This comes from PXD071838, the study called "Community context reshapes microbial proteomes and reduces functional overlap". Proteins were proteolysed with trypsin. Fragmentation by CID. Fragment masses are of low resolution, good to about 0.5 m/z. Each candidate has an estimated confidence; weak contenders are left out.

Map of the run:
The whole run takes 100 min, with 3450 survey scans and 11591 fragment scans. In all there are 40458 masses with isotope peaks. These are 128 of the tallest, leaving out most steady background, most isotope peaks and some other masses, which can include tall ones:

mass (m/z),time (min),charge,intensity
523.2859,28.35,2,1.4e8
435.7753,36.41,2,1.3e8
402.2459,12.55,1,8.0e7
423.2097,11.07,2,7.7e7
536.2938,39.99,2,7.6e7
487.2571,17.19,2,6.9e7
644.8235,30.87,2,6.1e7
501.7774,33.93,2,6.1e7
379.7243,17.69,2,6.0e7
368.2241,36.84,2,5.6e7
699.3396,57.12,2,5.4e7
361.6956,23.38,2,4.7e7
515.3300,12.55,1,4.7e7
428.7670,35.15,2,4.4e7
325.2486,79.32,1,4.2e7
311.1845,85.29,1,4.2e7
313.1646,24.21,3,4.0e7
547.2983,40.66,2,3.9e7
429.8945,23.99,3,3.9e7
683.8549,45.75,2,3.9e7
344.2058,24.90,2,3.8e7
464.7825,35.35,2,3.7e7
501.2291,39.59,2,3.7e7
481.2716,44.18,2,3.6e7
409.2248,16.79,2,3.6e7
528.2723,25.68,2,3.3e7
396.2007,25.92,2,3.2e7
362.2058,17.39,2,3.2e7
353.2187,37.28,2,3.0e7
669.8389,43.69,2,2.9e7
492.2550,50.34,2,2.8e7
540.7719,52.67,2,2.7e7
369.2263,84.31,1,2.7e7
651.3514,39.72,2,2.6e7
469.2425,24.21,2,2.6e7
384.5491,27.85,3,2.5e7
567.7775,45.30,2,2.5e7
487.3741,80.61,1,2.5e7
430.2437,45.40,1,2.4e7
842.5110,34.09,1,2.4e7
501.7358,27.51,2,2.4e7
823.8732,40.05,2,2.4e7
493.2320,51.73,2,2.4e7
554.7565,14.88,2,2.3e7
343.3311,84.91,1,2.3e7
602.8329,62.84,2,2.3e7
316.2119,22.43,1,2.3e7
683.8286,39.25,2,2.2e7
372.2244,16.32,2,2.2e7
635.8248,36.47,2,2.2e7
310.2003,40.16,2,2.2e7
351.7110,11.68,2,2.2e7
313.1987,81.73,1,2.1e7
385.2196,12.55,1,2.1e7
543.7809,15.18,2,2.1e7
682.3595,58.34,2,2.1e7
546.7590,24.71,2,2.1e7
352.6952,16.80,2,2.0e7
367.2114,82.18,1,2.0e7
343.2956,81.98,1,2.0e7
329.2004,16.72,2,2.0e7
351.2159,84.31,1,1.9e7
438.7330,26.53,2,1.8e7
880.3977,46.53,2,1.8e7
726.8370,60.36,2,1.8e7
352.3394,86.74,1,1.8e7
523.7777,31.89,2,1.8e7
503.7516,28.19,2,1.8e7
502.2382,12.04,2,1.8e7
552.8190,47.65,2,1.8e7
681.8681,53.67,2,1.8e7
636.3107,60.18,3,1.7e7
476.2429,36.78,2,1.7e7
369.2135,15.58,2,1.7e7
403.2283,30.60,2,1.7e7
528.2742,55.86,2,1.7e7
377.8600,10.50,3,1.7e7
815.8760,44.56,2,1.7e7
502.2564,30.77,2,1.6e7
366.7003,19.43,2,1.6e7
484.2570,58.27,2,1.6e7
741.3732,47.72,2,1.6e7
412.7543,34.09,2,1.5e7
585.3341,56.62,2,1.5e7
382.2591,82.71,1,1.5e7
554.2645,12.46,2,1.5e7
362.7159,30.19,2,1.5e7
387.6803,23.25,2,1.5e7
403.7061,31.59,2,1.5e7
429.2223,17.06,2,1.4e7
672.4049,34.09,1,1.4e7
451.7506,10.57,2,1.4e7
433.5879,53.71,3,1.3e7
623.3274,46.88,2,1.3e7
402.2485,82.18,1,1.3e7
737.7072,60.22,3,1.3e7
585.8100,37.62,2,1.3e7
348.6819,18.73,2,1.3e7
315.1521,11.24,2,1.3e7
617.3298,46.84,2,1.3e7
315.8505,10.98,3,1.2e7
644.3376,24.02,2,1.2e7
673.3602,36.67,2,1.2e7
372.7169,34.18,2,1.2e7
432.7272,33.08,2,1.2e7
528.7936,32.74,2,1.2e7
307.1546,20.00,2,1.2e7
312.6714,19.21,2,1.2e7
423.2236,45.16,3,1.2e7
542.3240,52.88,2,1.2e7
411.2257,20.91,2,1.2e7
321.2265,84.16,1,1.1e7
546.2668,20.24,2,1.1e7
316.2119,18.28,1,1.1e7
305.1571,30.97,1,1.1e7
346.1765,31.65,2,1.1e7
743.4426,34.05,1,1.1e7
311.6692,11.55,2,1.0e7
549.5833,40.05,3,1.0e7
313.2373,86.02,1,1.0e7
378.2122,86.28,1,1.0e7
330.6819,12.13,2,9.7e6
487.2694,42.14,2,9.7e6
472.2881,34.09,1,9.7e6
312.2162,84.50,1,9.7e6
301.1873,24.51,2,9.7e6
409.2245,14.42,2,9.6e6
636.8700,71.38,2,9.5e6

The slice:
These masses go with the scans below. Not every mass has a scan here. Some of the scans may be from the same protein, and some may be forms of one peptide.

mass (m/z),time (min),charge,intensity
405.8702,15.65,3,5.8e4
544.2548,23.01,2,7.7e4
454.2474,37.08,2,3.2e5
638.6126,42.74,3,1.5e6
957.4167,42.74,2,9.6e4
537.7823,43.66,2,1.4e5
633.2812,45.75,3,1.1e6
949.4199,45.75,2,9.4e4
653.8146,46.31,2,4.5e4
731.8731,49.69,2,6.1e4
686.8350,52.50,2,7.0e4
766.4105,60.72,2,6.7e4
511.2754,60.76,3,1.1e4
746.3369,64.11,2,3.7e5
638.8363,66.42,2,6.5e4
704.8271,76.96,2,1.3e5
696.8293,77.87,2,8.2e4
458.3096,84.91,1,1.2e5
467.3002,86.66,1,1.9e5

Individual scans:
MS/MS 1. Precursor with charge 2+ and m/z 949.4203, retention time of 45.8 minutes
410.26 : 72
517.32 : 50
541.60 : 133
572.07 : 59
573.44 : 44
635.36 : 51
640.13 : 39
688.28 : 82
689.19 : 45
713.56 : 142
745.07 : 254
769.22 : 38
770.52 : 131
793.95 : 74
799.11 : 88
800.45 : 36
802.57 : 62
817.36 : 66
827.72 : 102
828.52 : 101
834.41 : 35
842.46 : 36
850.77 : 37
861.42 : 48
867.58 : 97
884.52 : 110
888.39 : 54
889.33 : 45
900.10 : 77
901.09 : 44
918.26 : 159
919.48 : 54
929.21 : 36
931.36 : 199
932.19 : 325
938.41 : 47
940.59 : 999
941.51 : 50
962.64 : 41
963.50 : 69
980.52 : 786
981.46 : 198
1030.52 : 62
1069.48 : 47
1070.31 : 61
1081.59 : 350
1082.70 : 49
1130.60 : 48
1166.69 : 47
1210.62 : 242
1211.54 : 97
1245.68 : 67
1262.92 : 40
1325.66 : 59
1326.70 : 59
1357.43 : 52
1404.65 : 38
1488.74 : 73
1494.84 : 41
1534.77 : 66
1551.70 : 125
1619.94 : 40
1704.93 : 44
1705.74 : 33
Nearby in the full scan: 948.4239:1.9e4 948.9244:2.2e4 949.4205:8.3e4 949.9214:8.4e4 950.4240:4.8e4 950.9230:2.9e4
Fragment annotation: 410.26: b3; 541.60: y10++; 688.28: b5; 689.19: b5 iso1; 745.07: y13++; 770.52: y7; 802.57: y14++; 817.36: b6; 867.58: b15-H2O++; 918.26: b7; 940.59: prec-H2O++; 962.64: y9-H2O; 963.50: y9-NH3; 980.52: y9; 981.46: y9 iso1; 1081.59: y10; 1082.70: y10 iso1; 1210.62: y11; 1211.54: y11 iso1; 1325.66: y12; 1326.70: y12 iso1; 1357.43: b11; 1488.74: y13; 1534.77: b13-NH3; 1551.70: b13
Ranked matches:
1. MYDYDETPINDGHSLK [near certain]
Protein: Fibro-slime domain-containing protein/pilin isopeptide linkage domain-containing protein (SAMN02745229_01975, A0A1M5Z3J3, Butyrivibrio fibrisolvens)

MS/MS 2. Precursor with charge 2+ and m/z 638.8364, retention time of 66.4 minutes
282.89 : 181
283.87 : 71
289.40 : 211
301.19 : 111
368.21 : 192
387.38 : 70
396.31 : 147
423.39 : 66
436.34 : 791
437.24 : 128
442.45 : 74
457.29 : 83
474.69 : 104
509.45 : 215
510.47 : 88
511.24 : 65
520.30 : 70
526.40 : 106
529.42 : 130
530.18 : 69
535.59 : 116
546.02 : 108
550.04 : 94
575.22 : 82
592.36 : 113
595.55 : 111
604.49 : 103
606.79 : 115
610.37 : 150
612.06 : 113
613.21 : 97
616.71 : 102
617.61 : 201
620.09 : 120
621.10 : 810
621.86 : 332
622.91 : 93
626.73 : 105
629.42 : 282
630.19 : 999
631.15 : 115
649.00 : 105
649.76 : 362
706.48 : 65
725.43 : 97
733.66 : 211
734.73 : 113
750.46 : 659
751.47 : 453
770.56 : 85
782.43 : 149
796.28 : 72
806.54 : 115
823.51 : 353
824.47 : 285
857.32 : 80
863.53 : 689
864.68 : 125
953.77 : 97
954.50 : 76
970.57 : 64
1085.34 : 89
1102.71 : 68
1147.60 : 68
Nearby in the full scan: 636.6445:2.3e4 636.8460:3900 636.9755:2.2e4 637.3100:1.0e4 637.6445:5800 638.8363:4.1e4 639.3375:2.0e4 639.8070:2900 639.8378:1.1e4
Fragment annotation: 289.40: y2; 301.19: b3; 396.31: b4-H2O; 423.39: y7-H2O++; 436.34: y3; 437.24: y3 iso1; 509.45: b5-H2O; 510.47: b5-H2O iso1; 535.59: y4; 546.02: y9++; 610.37: b6-H2O; 630.19: prec-H2O++; 649.76: y5; 725.43: b7-NH3; 750.46: y6; 823.51: b8-H2O; 863.53: y7; 864.68: y7 iso1; 970.57: b9-H2O; 1102.71: b10; 1147.60: y10
Ranked matches:
1. EGNLLTNVFNR [near certain]
Protein: Methionyl-tRNA synthetase (SAMN02745229_03017, A0A1M6AS48, Butyrivibrio fibrisolvens)

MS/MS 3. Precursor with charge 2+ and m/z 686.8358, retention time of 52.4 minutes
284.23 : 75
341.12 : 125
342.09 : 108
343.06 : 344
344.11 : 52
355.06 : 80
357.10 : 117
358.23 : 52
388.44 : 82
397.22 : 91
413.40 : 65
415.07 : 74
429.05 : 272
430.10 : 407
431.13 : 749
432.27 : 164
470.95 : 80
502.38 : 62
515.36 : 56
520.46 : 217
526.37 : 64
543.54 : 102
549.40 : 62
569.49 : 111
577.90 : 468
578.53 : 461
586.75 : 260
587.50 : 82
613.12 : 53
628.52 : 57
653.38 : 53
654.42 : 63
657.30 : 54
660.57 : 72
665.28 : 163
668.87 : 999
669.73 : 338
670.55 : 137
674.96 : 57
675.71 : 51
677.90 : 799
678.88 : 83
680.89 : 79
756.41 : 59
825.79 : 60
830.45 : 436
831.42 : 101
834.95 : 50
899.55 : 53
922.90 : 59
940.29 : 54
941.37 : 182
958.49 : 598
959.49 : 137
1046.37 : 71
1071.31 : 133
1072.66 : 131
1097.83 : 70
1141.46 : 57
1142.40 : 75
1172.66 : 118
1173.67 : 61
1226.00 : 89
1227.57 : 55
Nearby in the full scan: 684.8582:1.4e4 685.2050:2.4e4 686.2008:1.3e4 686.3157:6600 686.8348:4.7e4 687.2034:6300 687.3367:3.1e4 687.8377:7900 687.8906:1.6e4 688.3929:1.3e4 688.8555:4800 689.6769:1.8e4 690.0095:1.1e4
Fragment annotation: 284.23: b3-H2O; 397.22: b4-H2O; 470.95: y7-H2O++; 502.38: y4-H2O; 515.36: a5; 520.46: y4; 526.37: b5-NH3; 577.90: y9-H2O++; 586.75: y9++; 665.28: y5-H2O; 677.90: prec-H2O++; 830.45: y6; 831.42: y6 iso1; 941.37: y7-NH3; 958.49: y7; 959.49: y7 iso1; 1172.66: y9; 1173.67: y9 iso1
Ranked matches:
1. LSTLQFYDEEK [near certain]
Protein: Methionyl-tRNA synthetase (SAMN02745229_03017, A0A1M6AS48, Butyrivibrio fibrisolvens)

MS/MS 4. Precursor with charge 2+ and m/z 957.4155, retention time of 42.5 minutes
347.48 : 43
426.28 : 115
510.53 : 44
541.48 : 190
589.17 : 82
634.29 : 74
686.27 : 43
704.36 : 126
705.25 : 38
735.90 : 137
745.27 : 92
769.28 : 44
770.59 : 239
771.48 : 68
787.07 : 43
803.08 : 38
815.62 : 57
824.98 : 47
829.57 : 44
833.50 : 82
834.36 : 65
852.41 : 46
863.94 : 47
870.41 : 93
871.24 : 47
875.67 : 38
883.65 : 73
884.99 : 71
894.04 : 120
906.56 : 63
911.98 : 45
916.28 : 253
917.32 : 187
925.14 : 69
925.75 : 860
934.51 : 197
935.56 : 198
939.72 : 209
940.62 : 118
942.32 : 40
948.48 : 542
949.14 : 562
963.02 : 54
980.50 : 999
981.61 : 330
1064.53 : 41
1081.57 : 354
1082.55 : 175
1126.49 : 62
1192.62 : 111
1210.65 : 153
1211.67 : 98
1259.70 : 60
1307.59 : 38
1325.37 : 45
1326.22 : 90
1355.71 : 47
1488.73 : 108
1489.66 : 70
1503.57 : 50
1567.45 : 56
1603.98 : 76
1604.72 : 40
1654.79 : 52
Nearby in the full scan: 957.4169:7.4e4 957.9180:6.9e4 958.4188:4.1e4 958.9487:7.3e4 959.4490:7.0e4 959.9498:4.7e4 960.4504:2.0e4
Relative to scan 1, the neutral mass is about 15.99 Da heavier. Recurring here: scan 1's y7, y9, y10, y11, y13 and y13++. Shifted by that mass: that scan's b3 to 426.28, b5 to 704.36, b6 to 833.50, b7 to 934.51.
Fragment annotation: 347.48: y3; 426.28: b3; 541.48: y5; 589.17: b4; 686.27: b5-H2O; 704.36: b5; 705.25: b5 iso1; 735.90: y13-H2O++; 745.27: y13++; 770.59: y7; 771.48: y7 iso1; 833.50: b6; 883.65: y8; 906.56: a7; 916.28: b7-H2O; 917.32: b7-H2O iso1; 934.51: b7; 948.48: prec-H2O++; 980.50: y9; 981.61: y9 iso1; 1064.53: y10-NH3; 1081.57: y10; 1082.55: y10 iso1; 1126.49: b9-H2O; 1192.62: y11-H2O; 1210.65: y11; 1211.67: y11 iso1; 1355.71: b11-H2O; 1488.73: y13; 1489.66: y13 iso1; 1603.98: y14; 1654.79: b14
Ranked matches:
1. M(ox)YDYDETPINDGHSLK [near certain]
Protein: Fibro-slime domain-containing protein/pilin isopeptide linkage domain-containing protein (SAMN02745229_01975, A0A1M5Z3J3, Butyrivibrio fibrisolvens)

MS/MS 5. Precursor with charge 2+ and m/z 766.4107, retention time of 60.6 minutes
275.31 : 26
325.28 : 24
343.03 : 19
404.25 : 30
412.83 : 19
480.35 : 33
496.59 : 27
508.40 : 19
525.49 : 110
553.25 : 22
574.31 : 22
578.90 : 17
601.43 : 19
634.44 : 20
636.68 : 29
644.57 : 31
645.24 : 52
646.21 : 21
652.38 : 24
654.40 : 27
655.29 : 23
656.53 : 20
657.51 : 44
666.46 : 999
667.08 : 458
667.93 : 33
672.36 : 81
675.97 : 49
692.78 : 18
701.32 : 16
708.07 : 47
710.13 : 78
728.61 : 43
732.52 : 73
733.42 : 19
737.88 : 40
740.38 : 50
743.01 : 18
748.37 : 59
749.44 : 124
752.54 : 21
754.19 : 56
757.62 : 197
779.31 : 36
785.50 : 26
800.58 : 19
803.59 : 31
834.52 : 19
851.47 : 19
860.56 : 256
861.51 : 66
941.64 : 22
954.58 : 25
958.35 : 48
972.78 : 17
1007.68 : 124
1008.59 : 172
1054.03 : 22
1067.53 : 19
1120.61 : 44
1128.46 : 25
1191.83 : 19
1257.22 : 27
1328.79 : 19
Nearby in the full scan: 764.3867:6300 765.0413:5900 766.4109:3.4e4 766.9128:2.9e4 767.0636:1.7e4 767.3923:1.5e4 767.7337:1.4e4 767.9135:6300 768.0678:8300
Fragment annotation: 275.31: y3; 404.25: y4; 525.49: b5; 574.31: y6; 644.57: a6; 645.24: y7; 646.21: y7 iso1; 654.40: b6-H2O; 666.46: y14++; 672.36: b6; 710.13: y15++; 732.52: y8; 733.42: y8 iso1; 757.62: prec-H2O++; 785.50: y9-H2O; 803.59: y9; 860.56: y10; 861.51: y10 iso1; 941.64: b10-NH3; 1007.68: y11; 1120.61: y12; 1328.79: b14
Ranked matches:
1. ISPNLFGASALGEAGK [near certain]
Protein: Methionyl-tRNA synthetase (SAMN02745229_03017, A0A1M6AS48, Butyrivibrio fibrisolvens)

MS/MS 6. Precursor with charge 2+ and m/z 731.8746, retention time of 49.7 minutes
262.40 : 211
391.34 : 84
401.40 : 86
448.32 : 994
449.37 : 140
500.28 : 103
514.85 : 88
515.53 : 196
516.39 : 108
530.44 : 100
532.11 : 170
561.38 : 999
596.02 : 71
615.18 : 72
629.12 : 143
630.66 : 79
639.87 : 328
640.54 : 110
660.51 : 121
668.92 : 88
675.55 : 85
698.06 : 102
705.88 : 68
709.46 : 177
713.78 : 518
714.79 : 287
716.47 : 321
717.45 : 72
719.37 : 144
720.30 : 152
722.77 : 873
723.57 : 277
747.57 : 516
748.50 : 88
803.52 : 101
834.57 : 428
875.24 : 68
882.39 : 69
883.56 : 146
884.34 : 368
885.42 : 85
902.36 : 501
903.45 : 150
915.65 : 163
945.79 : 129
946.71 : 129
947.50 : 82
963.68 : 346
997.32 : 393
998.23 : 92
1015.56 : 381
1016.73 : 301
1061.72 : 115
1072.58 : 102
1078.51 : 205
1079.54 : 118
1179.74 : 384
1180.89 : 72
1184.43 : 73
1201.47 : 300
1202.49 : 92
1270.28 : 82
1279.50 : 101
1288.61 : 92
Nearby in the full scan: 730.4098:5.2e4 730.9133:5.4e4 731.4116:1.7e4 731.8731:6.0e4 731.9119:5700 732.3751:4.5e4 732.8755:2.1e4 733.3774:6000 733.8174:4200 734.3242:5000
Fragment annotation: 262.40: y2; 391.34: y3; 448.32: y4; 449.37: y4 iso1; 500.28: b5; 561.38: y5; 639.87: y12++; 660.51: y6; 675.55: y13++; 716.47: b7; 717.45: b7 iso1; 722.77: prec-H2O++; 747.57: y7; 748.50: y7 iso1; 803.52: b8; 834.57: y8; 902.36: b9; 903.45: b9 iso1; 963.68: y9; 1015.56: b10; 1016.73: b10 iso1; 1072.58: b11; 1078.51: y10; 1079.54: y10 iso1; 1179.74: y11; 1180.89: y11 iso1; 1201.47: b12; 1202.49: b12 iso1; 1288.61: b13
Ranked matches:
1. LAVTDESSVLGESR [near certain]
Protein: Fibro-slime domain-containing protein/pilin isopeptide linkage domain-containing protein (SAMN02745229_01975, A0A1M5Z3J3, Butyrivibrio fibrisolvens)

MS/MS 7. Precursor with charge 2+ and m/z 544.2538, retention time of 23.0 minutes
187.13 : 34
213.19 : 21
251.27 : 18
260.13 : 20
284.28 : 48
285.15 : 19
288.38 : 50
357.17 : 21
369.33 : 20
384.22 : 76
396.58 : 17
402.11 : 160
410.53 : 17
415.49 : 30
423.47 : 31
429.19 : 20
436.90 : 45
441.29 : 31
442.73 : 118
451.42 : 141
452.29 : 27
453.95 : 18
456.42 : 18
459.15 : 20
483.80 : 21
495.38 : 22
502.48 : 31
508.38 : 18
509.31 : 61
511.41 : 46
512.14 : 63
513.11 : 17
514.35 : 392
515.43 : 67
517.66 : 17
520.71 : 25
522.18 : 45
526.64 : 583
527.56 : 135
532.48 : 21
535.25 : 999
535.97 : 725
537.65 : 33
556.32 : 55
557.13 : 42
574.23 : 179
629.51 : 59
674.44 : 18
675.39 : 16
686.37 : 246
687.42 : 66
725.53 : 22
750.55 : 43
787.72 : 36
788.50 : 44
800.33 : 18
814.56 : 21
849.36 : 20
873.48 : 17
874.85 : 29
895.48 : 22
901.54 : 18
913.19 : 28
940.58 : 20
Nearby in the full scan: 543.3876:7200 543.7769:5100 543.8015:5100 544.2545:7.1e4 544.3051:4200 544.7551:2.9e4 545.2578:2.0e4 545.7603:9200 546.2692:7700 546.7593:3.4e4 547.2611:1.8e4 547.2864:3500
Fragment annotation: 187.13: b2; 288.38: y2; 384.22: b4-H2O; 402.11: b4; 441.29: b5-H2O; 451.42: y8++; 459.15: b5; 514.35: y4; 515.43: y4 iso1; 535.25: prec-H2O++; 556.32: b6-H2O; 574.23: b6; 686.37: y6; 687.42: y6 iso1; 800.33: b8; 895.48: b9-H2O
Ranked matches:
1. ADNTGDPELR [near certain]
Protein: Methionyl-tRNA synthetase (SAMN02745229_03017, A0A1M6AS48, Butyrivibrio fibrisolvens)

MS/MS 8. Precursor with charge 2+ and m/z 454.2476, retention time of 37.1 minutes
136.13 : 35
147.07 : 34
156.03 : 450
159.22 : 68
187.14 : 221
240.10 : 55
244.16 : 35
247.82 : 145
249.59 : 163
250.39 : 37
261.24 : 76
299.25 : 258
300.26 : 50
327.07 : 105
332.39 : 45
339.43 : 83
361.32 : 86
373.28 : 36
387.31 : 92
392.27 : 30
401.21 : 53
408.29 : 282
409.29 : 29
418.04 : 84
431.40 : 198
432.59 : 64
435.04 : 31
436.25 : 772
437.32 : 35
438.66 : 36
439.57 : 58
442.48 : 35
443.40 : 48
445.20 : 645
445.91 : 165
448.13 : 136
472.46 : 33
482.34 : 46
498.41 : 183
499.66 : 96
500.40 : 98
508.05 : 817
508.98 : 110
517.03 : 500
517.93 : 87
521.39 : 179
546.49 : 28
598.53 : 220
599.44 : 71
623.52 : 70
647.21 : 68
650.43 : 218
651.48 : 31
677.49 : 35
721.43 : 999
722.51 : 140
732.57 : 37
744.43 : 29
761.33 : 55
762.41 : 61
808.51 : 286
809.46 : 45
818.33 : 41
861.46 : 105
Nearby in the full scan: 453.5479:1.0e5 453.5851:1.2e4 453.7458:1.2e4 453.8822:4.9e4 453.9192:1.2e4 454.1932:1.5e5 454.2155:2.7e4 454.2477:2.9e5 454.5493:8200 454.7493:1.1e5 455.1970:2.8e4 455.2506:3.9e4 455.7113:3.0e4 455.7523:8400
Fragment annotation: 147.07: y1; 159.22: a2; 187.14: b2; 244.16: y2-NH3; 261.24: y2; 361.32: y6++; 387.31: b4; 408.29: y3; 409.29: y3 iso1; 445.20: prec-H2O++; 482.34: b5-H2O; 500.40: b5; 521.39: y4; 650.43: y5; 651.48: y5 iso1; 721.43: y6; 722.51: y6 iso1; 744.43: b7-NH3; 761.33: b7; 808.51: y7; 809.46: y7 iso1
Ranked matches:
1. VSAEIFNK [near certain]
Protein: Methionyl-tRNA synthetase (SAMN02745229_03017, A0A1M6AS48, Butyrivibrio fibrisolvens)

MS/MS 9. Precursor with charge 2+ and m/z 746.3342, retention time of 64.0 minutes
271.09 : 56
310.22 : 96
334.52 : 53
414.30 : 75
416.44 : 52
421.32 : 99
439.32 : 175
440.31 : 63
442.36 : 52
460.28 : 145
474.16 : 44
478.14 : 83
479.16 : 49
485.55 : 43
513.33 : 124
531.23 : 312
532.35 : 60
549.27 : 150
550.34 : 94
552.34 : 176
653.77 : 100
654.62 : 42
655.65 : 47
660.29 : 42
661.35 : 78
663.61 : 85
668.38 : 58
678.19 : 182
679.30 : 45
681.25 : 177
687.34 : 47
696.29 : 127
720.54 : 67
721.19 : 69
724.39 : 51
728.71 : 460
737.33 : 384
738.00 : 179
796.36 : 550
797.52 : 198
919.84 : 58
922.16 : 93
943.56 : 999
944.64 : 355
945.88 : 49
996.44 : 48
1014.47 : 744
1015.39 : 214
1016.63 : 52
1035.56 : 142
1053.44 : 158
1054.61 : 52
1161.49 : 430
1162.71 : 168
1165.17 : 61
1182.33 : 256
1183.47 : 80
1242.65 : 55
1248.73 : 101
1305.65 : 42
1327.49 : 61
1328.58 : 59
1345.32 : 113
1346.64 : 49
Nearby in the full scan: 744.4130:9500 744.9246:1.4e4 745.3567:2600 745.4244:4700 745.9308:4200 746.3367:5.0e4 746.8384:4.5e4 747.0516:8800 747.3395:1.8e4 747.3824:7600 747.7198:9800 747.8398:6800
Fragment annotation: 310.22: y2; 439.32: y3; 440.31: y3 iso1; 460.28: b5-H2O; 478.14: b5; 531.23: b6-H2O; 532.35: b6-H2O iso1; 549.27: b6; 552.34: y4; 653.77: y11++; 668.38: a7; 678.19: b7-H2O; 681.25: y5; 696.29: b7; 737.33: prec-H2O++; 796.36: y6; 797.52: y6 iso1; 943.56: y7; 944.64: y7 iso1; 996.44: y8-H2O; 1014.47: y8; 1015.39: y8 iso1; 1035.56: b10-H2O; 1053.44: b10; 1054.61: b10 iso1; 1161.49: y9; 1248.73: y10; 1305.65: y11; 1327.49: b12-H2O; 1328.58: b12-H2O iso1
Ranked matches:
1. ADGSFAFDEIEYK [near certain]
Protein: Fibro-slime domain-containing protein/pilin isopeptide linkage domain-containing protein (SAMN02745229_01975, A0A1M5Z3J3, Butyrivibrio fibrisolvens)

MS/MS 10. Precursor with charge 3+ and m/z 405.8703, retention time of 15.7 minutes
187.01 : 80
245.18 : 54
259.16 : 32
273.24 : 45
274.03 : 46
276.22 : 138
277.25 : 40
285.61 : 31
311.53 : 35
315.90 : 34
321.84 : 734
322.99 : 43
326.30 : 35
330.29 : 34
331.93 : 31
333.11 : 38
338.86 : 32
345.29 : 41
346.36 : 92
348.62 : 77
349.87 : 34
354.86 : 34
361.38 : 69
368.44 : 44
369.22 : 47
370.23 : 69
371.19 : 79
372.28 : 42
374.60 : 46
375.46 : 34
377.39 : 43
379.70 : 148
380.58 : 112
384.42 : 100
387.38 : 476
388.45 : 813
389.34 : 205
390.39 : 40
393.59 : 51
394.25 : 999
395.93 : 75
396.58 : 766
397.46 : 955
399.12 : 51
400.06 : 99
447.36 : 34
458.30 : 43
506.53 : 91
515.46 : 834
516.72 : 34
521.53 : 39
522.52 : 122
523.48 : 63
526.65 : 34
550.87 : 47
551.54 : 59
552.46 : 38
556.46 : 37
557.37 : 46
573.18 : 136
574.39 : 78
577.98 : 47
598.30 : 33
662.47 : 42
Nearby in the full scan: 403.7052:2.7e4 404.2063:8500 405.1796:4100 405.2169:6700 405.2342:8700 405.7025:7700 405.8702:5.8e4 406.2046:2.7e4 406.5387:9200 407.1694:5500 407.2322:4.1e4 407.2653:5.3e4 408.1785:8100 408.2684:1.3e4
Fragment annotation: 187.01: b2; 321.84: y5++; 379.70: y6++; 400.06: prec-H2O+++; 506.53: y9-H2O++; 515.46: y9++; 573.18: y10++
Ranked matches:
1. ADNTGDPELRK [likely]
Protein: Methionyl-tRNA synthetase (SAMN02745229_03017, A0A1M6AS48, Butyrivibrio fibrisolvens), if the peptide is right

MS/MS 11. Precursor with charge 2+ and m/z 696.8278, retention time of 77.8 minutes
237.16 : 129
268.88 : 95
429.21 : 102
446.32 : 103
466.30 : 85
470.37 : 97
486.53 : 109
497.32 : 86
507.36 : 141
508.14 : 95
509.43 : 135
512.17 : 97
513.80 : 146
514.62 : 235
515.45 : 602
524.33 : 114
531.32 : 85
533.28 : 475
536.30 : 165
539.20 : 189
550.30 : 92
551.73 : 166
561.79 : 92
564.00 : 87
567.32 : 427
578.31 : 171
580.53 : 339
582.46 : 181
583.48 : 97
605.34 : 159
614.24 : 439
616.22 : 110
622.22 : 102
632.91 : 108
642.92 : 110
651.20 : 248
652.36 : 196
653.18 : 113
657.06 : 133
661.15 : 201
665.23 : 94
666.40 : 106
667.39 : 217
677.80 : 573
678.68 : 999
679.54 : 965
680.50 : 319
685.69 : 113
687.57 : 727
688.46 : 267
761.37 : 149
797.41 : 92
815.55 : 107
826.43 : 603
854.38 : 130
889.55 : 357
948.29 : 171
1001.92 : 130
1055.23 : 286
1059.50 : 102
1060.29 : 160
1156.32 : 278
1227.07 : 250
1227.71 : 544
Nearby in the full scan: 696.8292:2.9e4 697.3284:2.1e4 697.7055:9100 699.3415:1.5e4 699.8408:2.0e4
Fragment annotation: 237.16: y2; 466.30: y4; 539.20: b4; 550.30: y5-NH3; 567.32: y5; 578.31: b5-H2O; 687.57: prec-H2O++; 797.41: y7; 826.43: b7; 854.38: y8; 1156.32: b10; 1227.71: b11
Ranked matches:
1. DYLFGVMTQTAF [near certain]
Protein: Fibro-slime domain-containing protein/pilin isopeptide linkage domain-containing protein (SAMN02745229_01975, A0A1M5Z3J3, Butyrivibrio fibrisolvens)

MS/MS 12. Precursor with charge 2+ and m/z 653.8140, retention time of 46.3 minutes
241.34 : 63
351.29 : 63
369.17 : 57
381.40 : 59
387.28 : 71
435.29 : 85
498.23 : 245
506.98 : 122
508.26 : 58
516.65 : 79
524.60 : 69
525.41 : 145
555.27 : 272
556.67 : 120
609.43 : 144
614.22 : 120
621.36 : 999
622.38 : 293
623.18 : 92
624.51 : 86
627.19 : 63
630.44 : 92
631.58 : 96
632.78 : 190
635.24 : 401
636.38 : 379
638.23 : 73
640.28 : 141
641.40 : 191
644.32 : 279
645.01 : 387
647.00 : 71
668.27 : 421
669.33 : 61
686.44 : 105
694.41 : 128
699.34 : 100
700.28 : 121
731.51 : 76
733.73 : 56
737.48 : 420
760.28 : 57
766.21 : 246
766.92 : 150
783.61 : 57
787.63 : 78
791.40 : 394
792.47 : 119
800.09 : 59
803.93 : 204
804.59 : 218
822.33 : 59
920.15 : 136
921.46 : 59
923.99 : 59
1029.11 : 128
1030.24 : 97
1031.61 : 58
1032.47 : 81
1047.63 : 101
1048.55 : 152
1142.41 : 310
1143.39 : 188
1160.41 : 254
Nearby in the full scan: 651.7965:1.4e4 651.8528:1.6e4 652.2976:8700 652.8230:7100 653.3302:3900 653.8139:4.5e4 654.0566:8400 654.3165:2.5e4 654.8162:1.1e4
Fragment annotation: 369.17: b3-H2O; 498.23: b4-H2O; 555.27: b5-H2O; 621.36: y5; 622.38: y5 iso1; 645.01: prec-H2O++; 668.27: b6-H2O; 686.44: b6; 791.40: y7; 792.47: y7 iso1; 1031.61: y9-NH3; 1048.55: y9; 1142.41: b10-H2O; 1143.39: b10-H2O iso1; 1160.41: b10
Ranked matches:
1. EEQEGIDM(ox)VLK [very likely]
Protein: Methionyl-tRNA synthetase (SAMN02745229_03017, A0A1M6AS48, Butyrivibrio fibrisolvens)

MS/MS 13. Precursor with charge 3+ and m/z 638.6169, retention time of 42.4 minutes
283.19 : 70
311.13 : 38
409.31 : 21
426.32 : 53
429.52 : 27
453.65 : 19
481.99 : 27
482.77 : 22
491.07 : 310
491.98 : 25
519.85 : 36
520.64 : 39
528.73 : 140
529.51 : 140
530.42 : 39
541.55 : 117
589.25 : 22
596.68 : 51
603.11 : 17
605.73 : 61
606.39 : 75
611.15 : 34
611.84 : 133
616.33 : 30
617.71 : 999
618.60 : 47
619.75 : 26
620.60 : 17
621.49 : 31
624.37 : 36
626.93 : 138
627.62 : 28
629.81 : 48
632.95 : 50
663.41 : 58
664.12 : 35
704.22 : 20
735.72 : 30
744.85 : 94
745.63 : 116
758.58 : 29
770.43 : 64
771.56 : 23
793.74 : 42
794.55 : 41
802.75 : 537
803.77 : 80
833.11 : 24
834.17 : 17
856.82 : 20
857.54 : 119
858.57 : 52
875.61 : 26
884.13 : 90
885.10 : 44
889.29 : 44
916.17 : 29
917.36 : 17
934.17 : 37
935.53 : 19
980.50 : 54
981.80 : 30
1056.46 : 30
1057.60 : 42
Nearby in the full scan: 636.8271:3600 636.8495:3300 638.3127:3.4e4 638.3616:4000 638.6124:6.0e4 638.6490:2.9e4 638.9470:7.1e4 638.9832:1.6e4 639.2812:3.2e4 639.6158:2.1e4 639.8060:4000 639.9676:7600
Same neutral mass as scan 4, in a different charge state and at about the same time. The peaks in common include that scan's b3, b4, b5, y7, y9 and y13++.
Fragment annotation: 283.19: a2; 311.13: b2; 426.32: b3; 491.07: y9++; 541.55: y5 or y10++; 589.25: b4; 663.41: y12++; 704.22: b5; 744.85: y13++; 770.43: y7; 771.56: y7 iso1; 802.75: y14++; 884.13: y15++; 980.50: y9
Ranked matches:
1. M(ox)YDYDETPINDGHSLK [very likely]
Protein: Fibro-slime domain-containing protein/pilin isopeptide linkage domain-containing protein (SAMN02745229_01975, A0A1M5Z3J3, Butyrivibrio fibrisolvens)

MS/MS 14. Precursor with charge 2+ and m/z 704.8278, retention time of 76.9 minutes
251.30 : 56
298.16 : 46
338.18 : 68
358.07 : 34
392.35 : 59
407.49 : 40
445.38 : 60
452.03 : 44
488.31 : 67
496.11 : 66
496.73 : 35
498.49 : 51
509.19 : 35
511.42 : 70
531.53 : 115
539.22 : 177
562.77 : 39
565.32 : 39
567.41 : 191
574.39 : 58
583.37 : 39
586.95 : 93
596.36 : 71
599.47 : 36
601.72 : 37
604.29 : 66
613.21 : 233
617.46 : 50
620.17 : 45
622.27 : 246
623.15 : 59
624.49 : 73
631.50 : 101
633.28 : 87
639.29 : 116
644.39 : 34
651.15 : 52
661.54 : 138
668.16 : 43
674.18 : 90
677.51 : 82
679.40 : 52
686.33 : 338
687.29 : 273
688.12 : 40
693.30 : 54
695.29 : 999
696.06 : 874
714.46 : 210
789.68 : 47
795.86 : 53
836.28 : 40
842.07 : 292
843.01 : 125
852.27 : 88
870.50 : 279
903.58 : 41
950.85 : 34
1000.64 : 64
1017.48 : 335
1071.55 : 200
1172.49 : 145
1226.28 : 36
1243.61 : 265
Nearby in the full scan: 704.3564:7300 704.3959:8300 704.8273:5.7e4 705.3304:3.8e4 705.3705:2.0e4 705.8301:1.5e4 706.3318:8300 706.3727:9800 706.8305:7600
Against scan 11, this peptide measures about 16.00 Da heavier. The peaks in common include scan 11's b4 and y5. Shifted by that mass: that scan's b10 to 1172.49, b11 to 1243.61, y8 to 870.50.
Fragment annotation: 251.30: a2; 338.18: y3; 392.35: b3; 511.42: a4; 539.22: b4; 567.41: y5; 596.36: b5; 677.51: b6-H2O; 695.29: b6; 714.46: y6; 852.27: y8-H2O; 870.50: y8; 1017.48: y9; 1071.55: b9; 1172.49: b10; 1243.61: b11
Ranked matches:
1. DYLFGVM(ox)TQTAF [near certain]
Protein: Fibro-slime domain-containing protein/pilin isopeptide linkage domain-containing protein (SAMN02745229_01975, A0A1M5Z3J3, Butyrivibrio fibrisolvens)

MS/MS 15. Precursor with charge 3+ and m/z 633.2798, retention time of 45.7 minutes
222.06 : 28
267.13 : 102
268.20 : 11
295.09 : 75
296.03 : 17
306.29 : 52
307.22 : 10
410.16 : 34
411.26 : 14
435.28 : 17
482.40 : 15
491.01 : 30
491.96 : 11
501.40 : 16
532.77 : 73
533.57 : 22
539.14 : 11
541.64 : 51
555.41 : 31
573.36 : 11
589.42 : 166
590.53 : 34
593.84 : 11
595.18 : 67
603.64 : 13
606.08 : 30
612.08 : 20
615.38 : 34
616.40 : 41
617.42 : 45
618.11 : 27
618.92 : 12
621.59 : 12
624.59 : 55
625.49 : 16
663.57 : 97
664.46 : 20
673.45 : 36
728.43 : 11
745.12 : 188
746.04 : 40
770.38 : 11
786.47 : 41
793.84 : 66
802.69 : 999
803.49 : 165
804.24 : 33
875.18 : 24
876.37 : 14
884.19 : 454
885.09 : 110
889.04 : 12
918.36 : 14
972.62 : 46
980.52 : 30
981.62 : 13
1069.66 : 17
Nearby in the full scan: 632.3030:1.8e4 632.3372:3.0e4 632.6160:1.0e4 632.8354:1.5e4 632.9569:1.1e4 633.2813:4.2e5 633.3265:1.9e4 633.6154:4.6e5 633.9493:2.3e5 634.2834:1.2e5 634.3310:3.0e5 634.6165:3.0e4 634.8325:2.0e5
The same neutral mass as scan 1, at another charge and at about the same time. Shared peaks include that scan's b3, y9, y13++ and y14++.
Fragment annotation: 267.13: a2; 295.09: b2; 410.16: b3; 606.08: y11++; 663.57: y12++; 745.12: y13++; 802.69: y14++; 884.19: y15++; 980.52: y9; 981.62: y9 iso1
Ranked matches:
1. MYDYDETPINDGHSLK [near certain]
Protein: Fibro-slime domain-containing protein/pilin isopeptide linkage domain-containing protein (SAMN02745229_01975, A0A1M5Z3J3, Butyrivibrio fibrisolvens)

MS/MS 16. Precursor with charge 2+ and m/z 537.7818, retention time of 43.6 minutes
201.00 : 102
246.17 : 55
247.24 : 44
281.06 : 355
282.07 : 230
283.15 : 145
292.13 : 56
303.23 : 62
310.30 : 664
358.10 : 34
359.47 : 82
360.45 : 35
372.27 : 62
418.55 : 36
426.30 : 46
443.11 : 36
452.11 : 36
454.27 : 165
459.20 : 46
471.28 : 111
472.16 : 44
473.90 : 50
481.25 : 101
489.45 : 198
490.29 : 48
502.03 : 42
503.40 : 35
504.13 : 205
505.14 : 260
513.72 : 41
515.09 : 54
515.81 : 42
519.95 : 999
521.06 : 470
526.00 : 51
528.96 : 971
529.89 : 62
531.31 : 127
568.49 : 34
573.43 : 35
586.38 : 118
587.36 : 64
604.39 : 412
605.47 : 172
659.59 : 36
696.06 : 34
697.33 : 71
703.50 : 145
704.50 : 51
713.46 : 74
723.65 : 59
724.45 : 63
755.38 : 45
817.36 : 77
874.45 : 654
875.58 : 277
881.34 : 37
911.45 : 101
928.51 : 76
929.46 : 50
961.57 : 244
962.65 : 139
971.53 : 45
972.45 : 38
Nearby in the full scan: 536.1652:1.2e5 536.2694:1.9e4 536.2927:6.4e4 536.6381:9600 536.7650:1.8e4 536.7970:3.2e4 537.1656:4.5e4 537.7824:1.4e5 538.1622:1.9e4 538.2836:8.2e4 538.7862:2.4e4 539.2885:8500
Fragment annotation: 246.17: y2; 303.23: y3; 372.27: b4; 454.27: b5-NH3; 471.28: b5 or y4-H2O; 481.25: y9++; 489.45: y4; 490.29: y4 iso1; 528.96: prec-H2O++; 586.38: b6; 604.39: y5; 605.47: y5 iso1; 703.50: y6; 704.50: y6 iso1; 755.38: b7-NH3; 874.45: y8; 875.58: y8 iso1; 911.45: b9-NH3; 928.51: b9; 929.46: b9 iso1; 961.57: y9; 962.65: y9 iso1
Ranked matches:
1. LSGNVDWGVK [near certain]
Protein: Methionyl-tRNA synthetase (SAMN02745229_03017, A0A1M6AS48, Butyrivibrio fibrisolvens)

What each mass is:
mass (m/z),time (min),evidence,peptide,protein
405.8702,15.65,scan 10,ADNTGDPELRK (uncertain),"Methionyl-tRNA synthetase (A0A1M6AS48), if the peptide is right"
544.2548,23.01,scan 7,ADNTGDPELR,Methionyl-tRNA synthetase (A0A1M6AS48)
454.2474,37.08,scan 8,VSAEIFNK,Methionyl-tRNA synthetase (A0A1M6AS48)
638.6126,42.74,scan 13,M(ox)YDYDETPINDGHSLK,Fibro-slime domain-containing protein/pilin isopeptide linkage domain-containing protein (A0A1M5Z3J3)
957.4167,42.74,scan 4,M(ox)YDYDETPINDGHSLK,Fibro-slime domain-containing protein/pilin isopeptide linkage domain-containing protein (A0A1M5Z3J3)
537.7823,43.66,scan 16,LSGNVDWGVK,Methionyl-tRNA synthetase (A0A1M6AS48)
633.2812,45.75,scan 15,MYDYDETPINDGHSLK,Fibro-slime domain-containing protein/pilin isopeptide linkage domain-containing protein (A0A1M5Z3J3)
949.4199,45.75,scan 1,MYDYDETPINDGHSLK,Fibro-slime domain-containing protein/pilin isopeptide linkage domain-containing protein (A0A1M5Z3J3)
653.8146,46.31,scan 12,EEQEGIDM(ox)VLK,Methionyl-tRNA synthetase (A0A1M6AS48)
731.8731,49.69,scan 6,LAVTDESSVLGESR,Fibro-slime domain-containing protein/pilin isopeptide linkage domain-containing protein (A0A1M5Z3J3)
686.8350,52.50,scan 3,LSTLQFYDEEK,Methionyl-tRNA synthetase (A0A1M6AS48)
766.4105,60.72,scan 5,ISPNLFGASALGEAGK,Methionyl-tRNA synthetase (A0A1M6AS48)
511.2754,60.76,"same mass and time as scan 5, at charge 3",ISPNLFGASALGEAGK,Methionyl-tRNA synthetase (A0A1M6AS48)
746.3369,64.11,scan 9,ADGSFAFDEIEYK,Fibro-slime domain-containing protein/pilin isopeptide linkage domain-containing protein (A0A1M5Z3J3)
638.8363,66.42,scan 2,EGNLLTNVFNR,Methionyl-tRNA synthetase (A0A1M6AS48)
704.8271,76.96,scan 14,DYLFGVM(ox)TQTAF,Fibro-slime domain-containing protein/pilin isopeptide linkage domain-containing protein (A0A1M5Z3J3)
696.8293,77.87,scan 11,DYLFGVMTQTAF,Fibro-slime domain-containing protein/pilin isopeptide linkage domain-containing protein (A0A1M5Z3J3)
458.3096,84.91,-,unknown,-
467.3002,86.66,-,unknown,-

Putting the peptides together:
- Scans 1, 4, 6, 9, 11, 13, 14 and 15: 4 peptides of Fibro-slime domain-containing protein/pilin isopeptide linkage domain-containing protein (SAMN02745229_01975, A0A1M5Z3J3, Butyrivibrio fibrisolvens). These scans cover residues 394-409, 502-513, 689-701 and 833-846 of its 883 residues.
- Scans 2, 3, 5, 7, 8, 12 and 16: 7 peptides of Methionyl-tRNA synthetase (SAMN02745229_03017, A0A1M6AS48, Butyrivibrio fibrisolvens). These scans cover residues 107-122, 127-134, 144-154, 320-329, 482-503 and 574-583 of its 665 residues. Scan 10 may belong here too.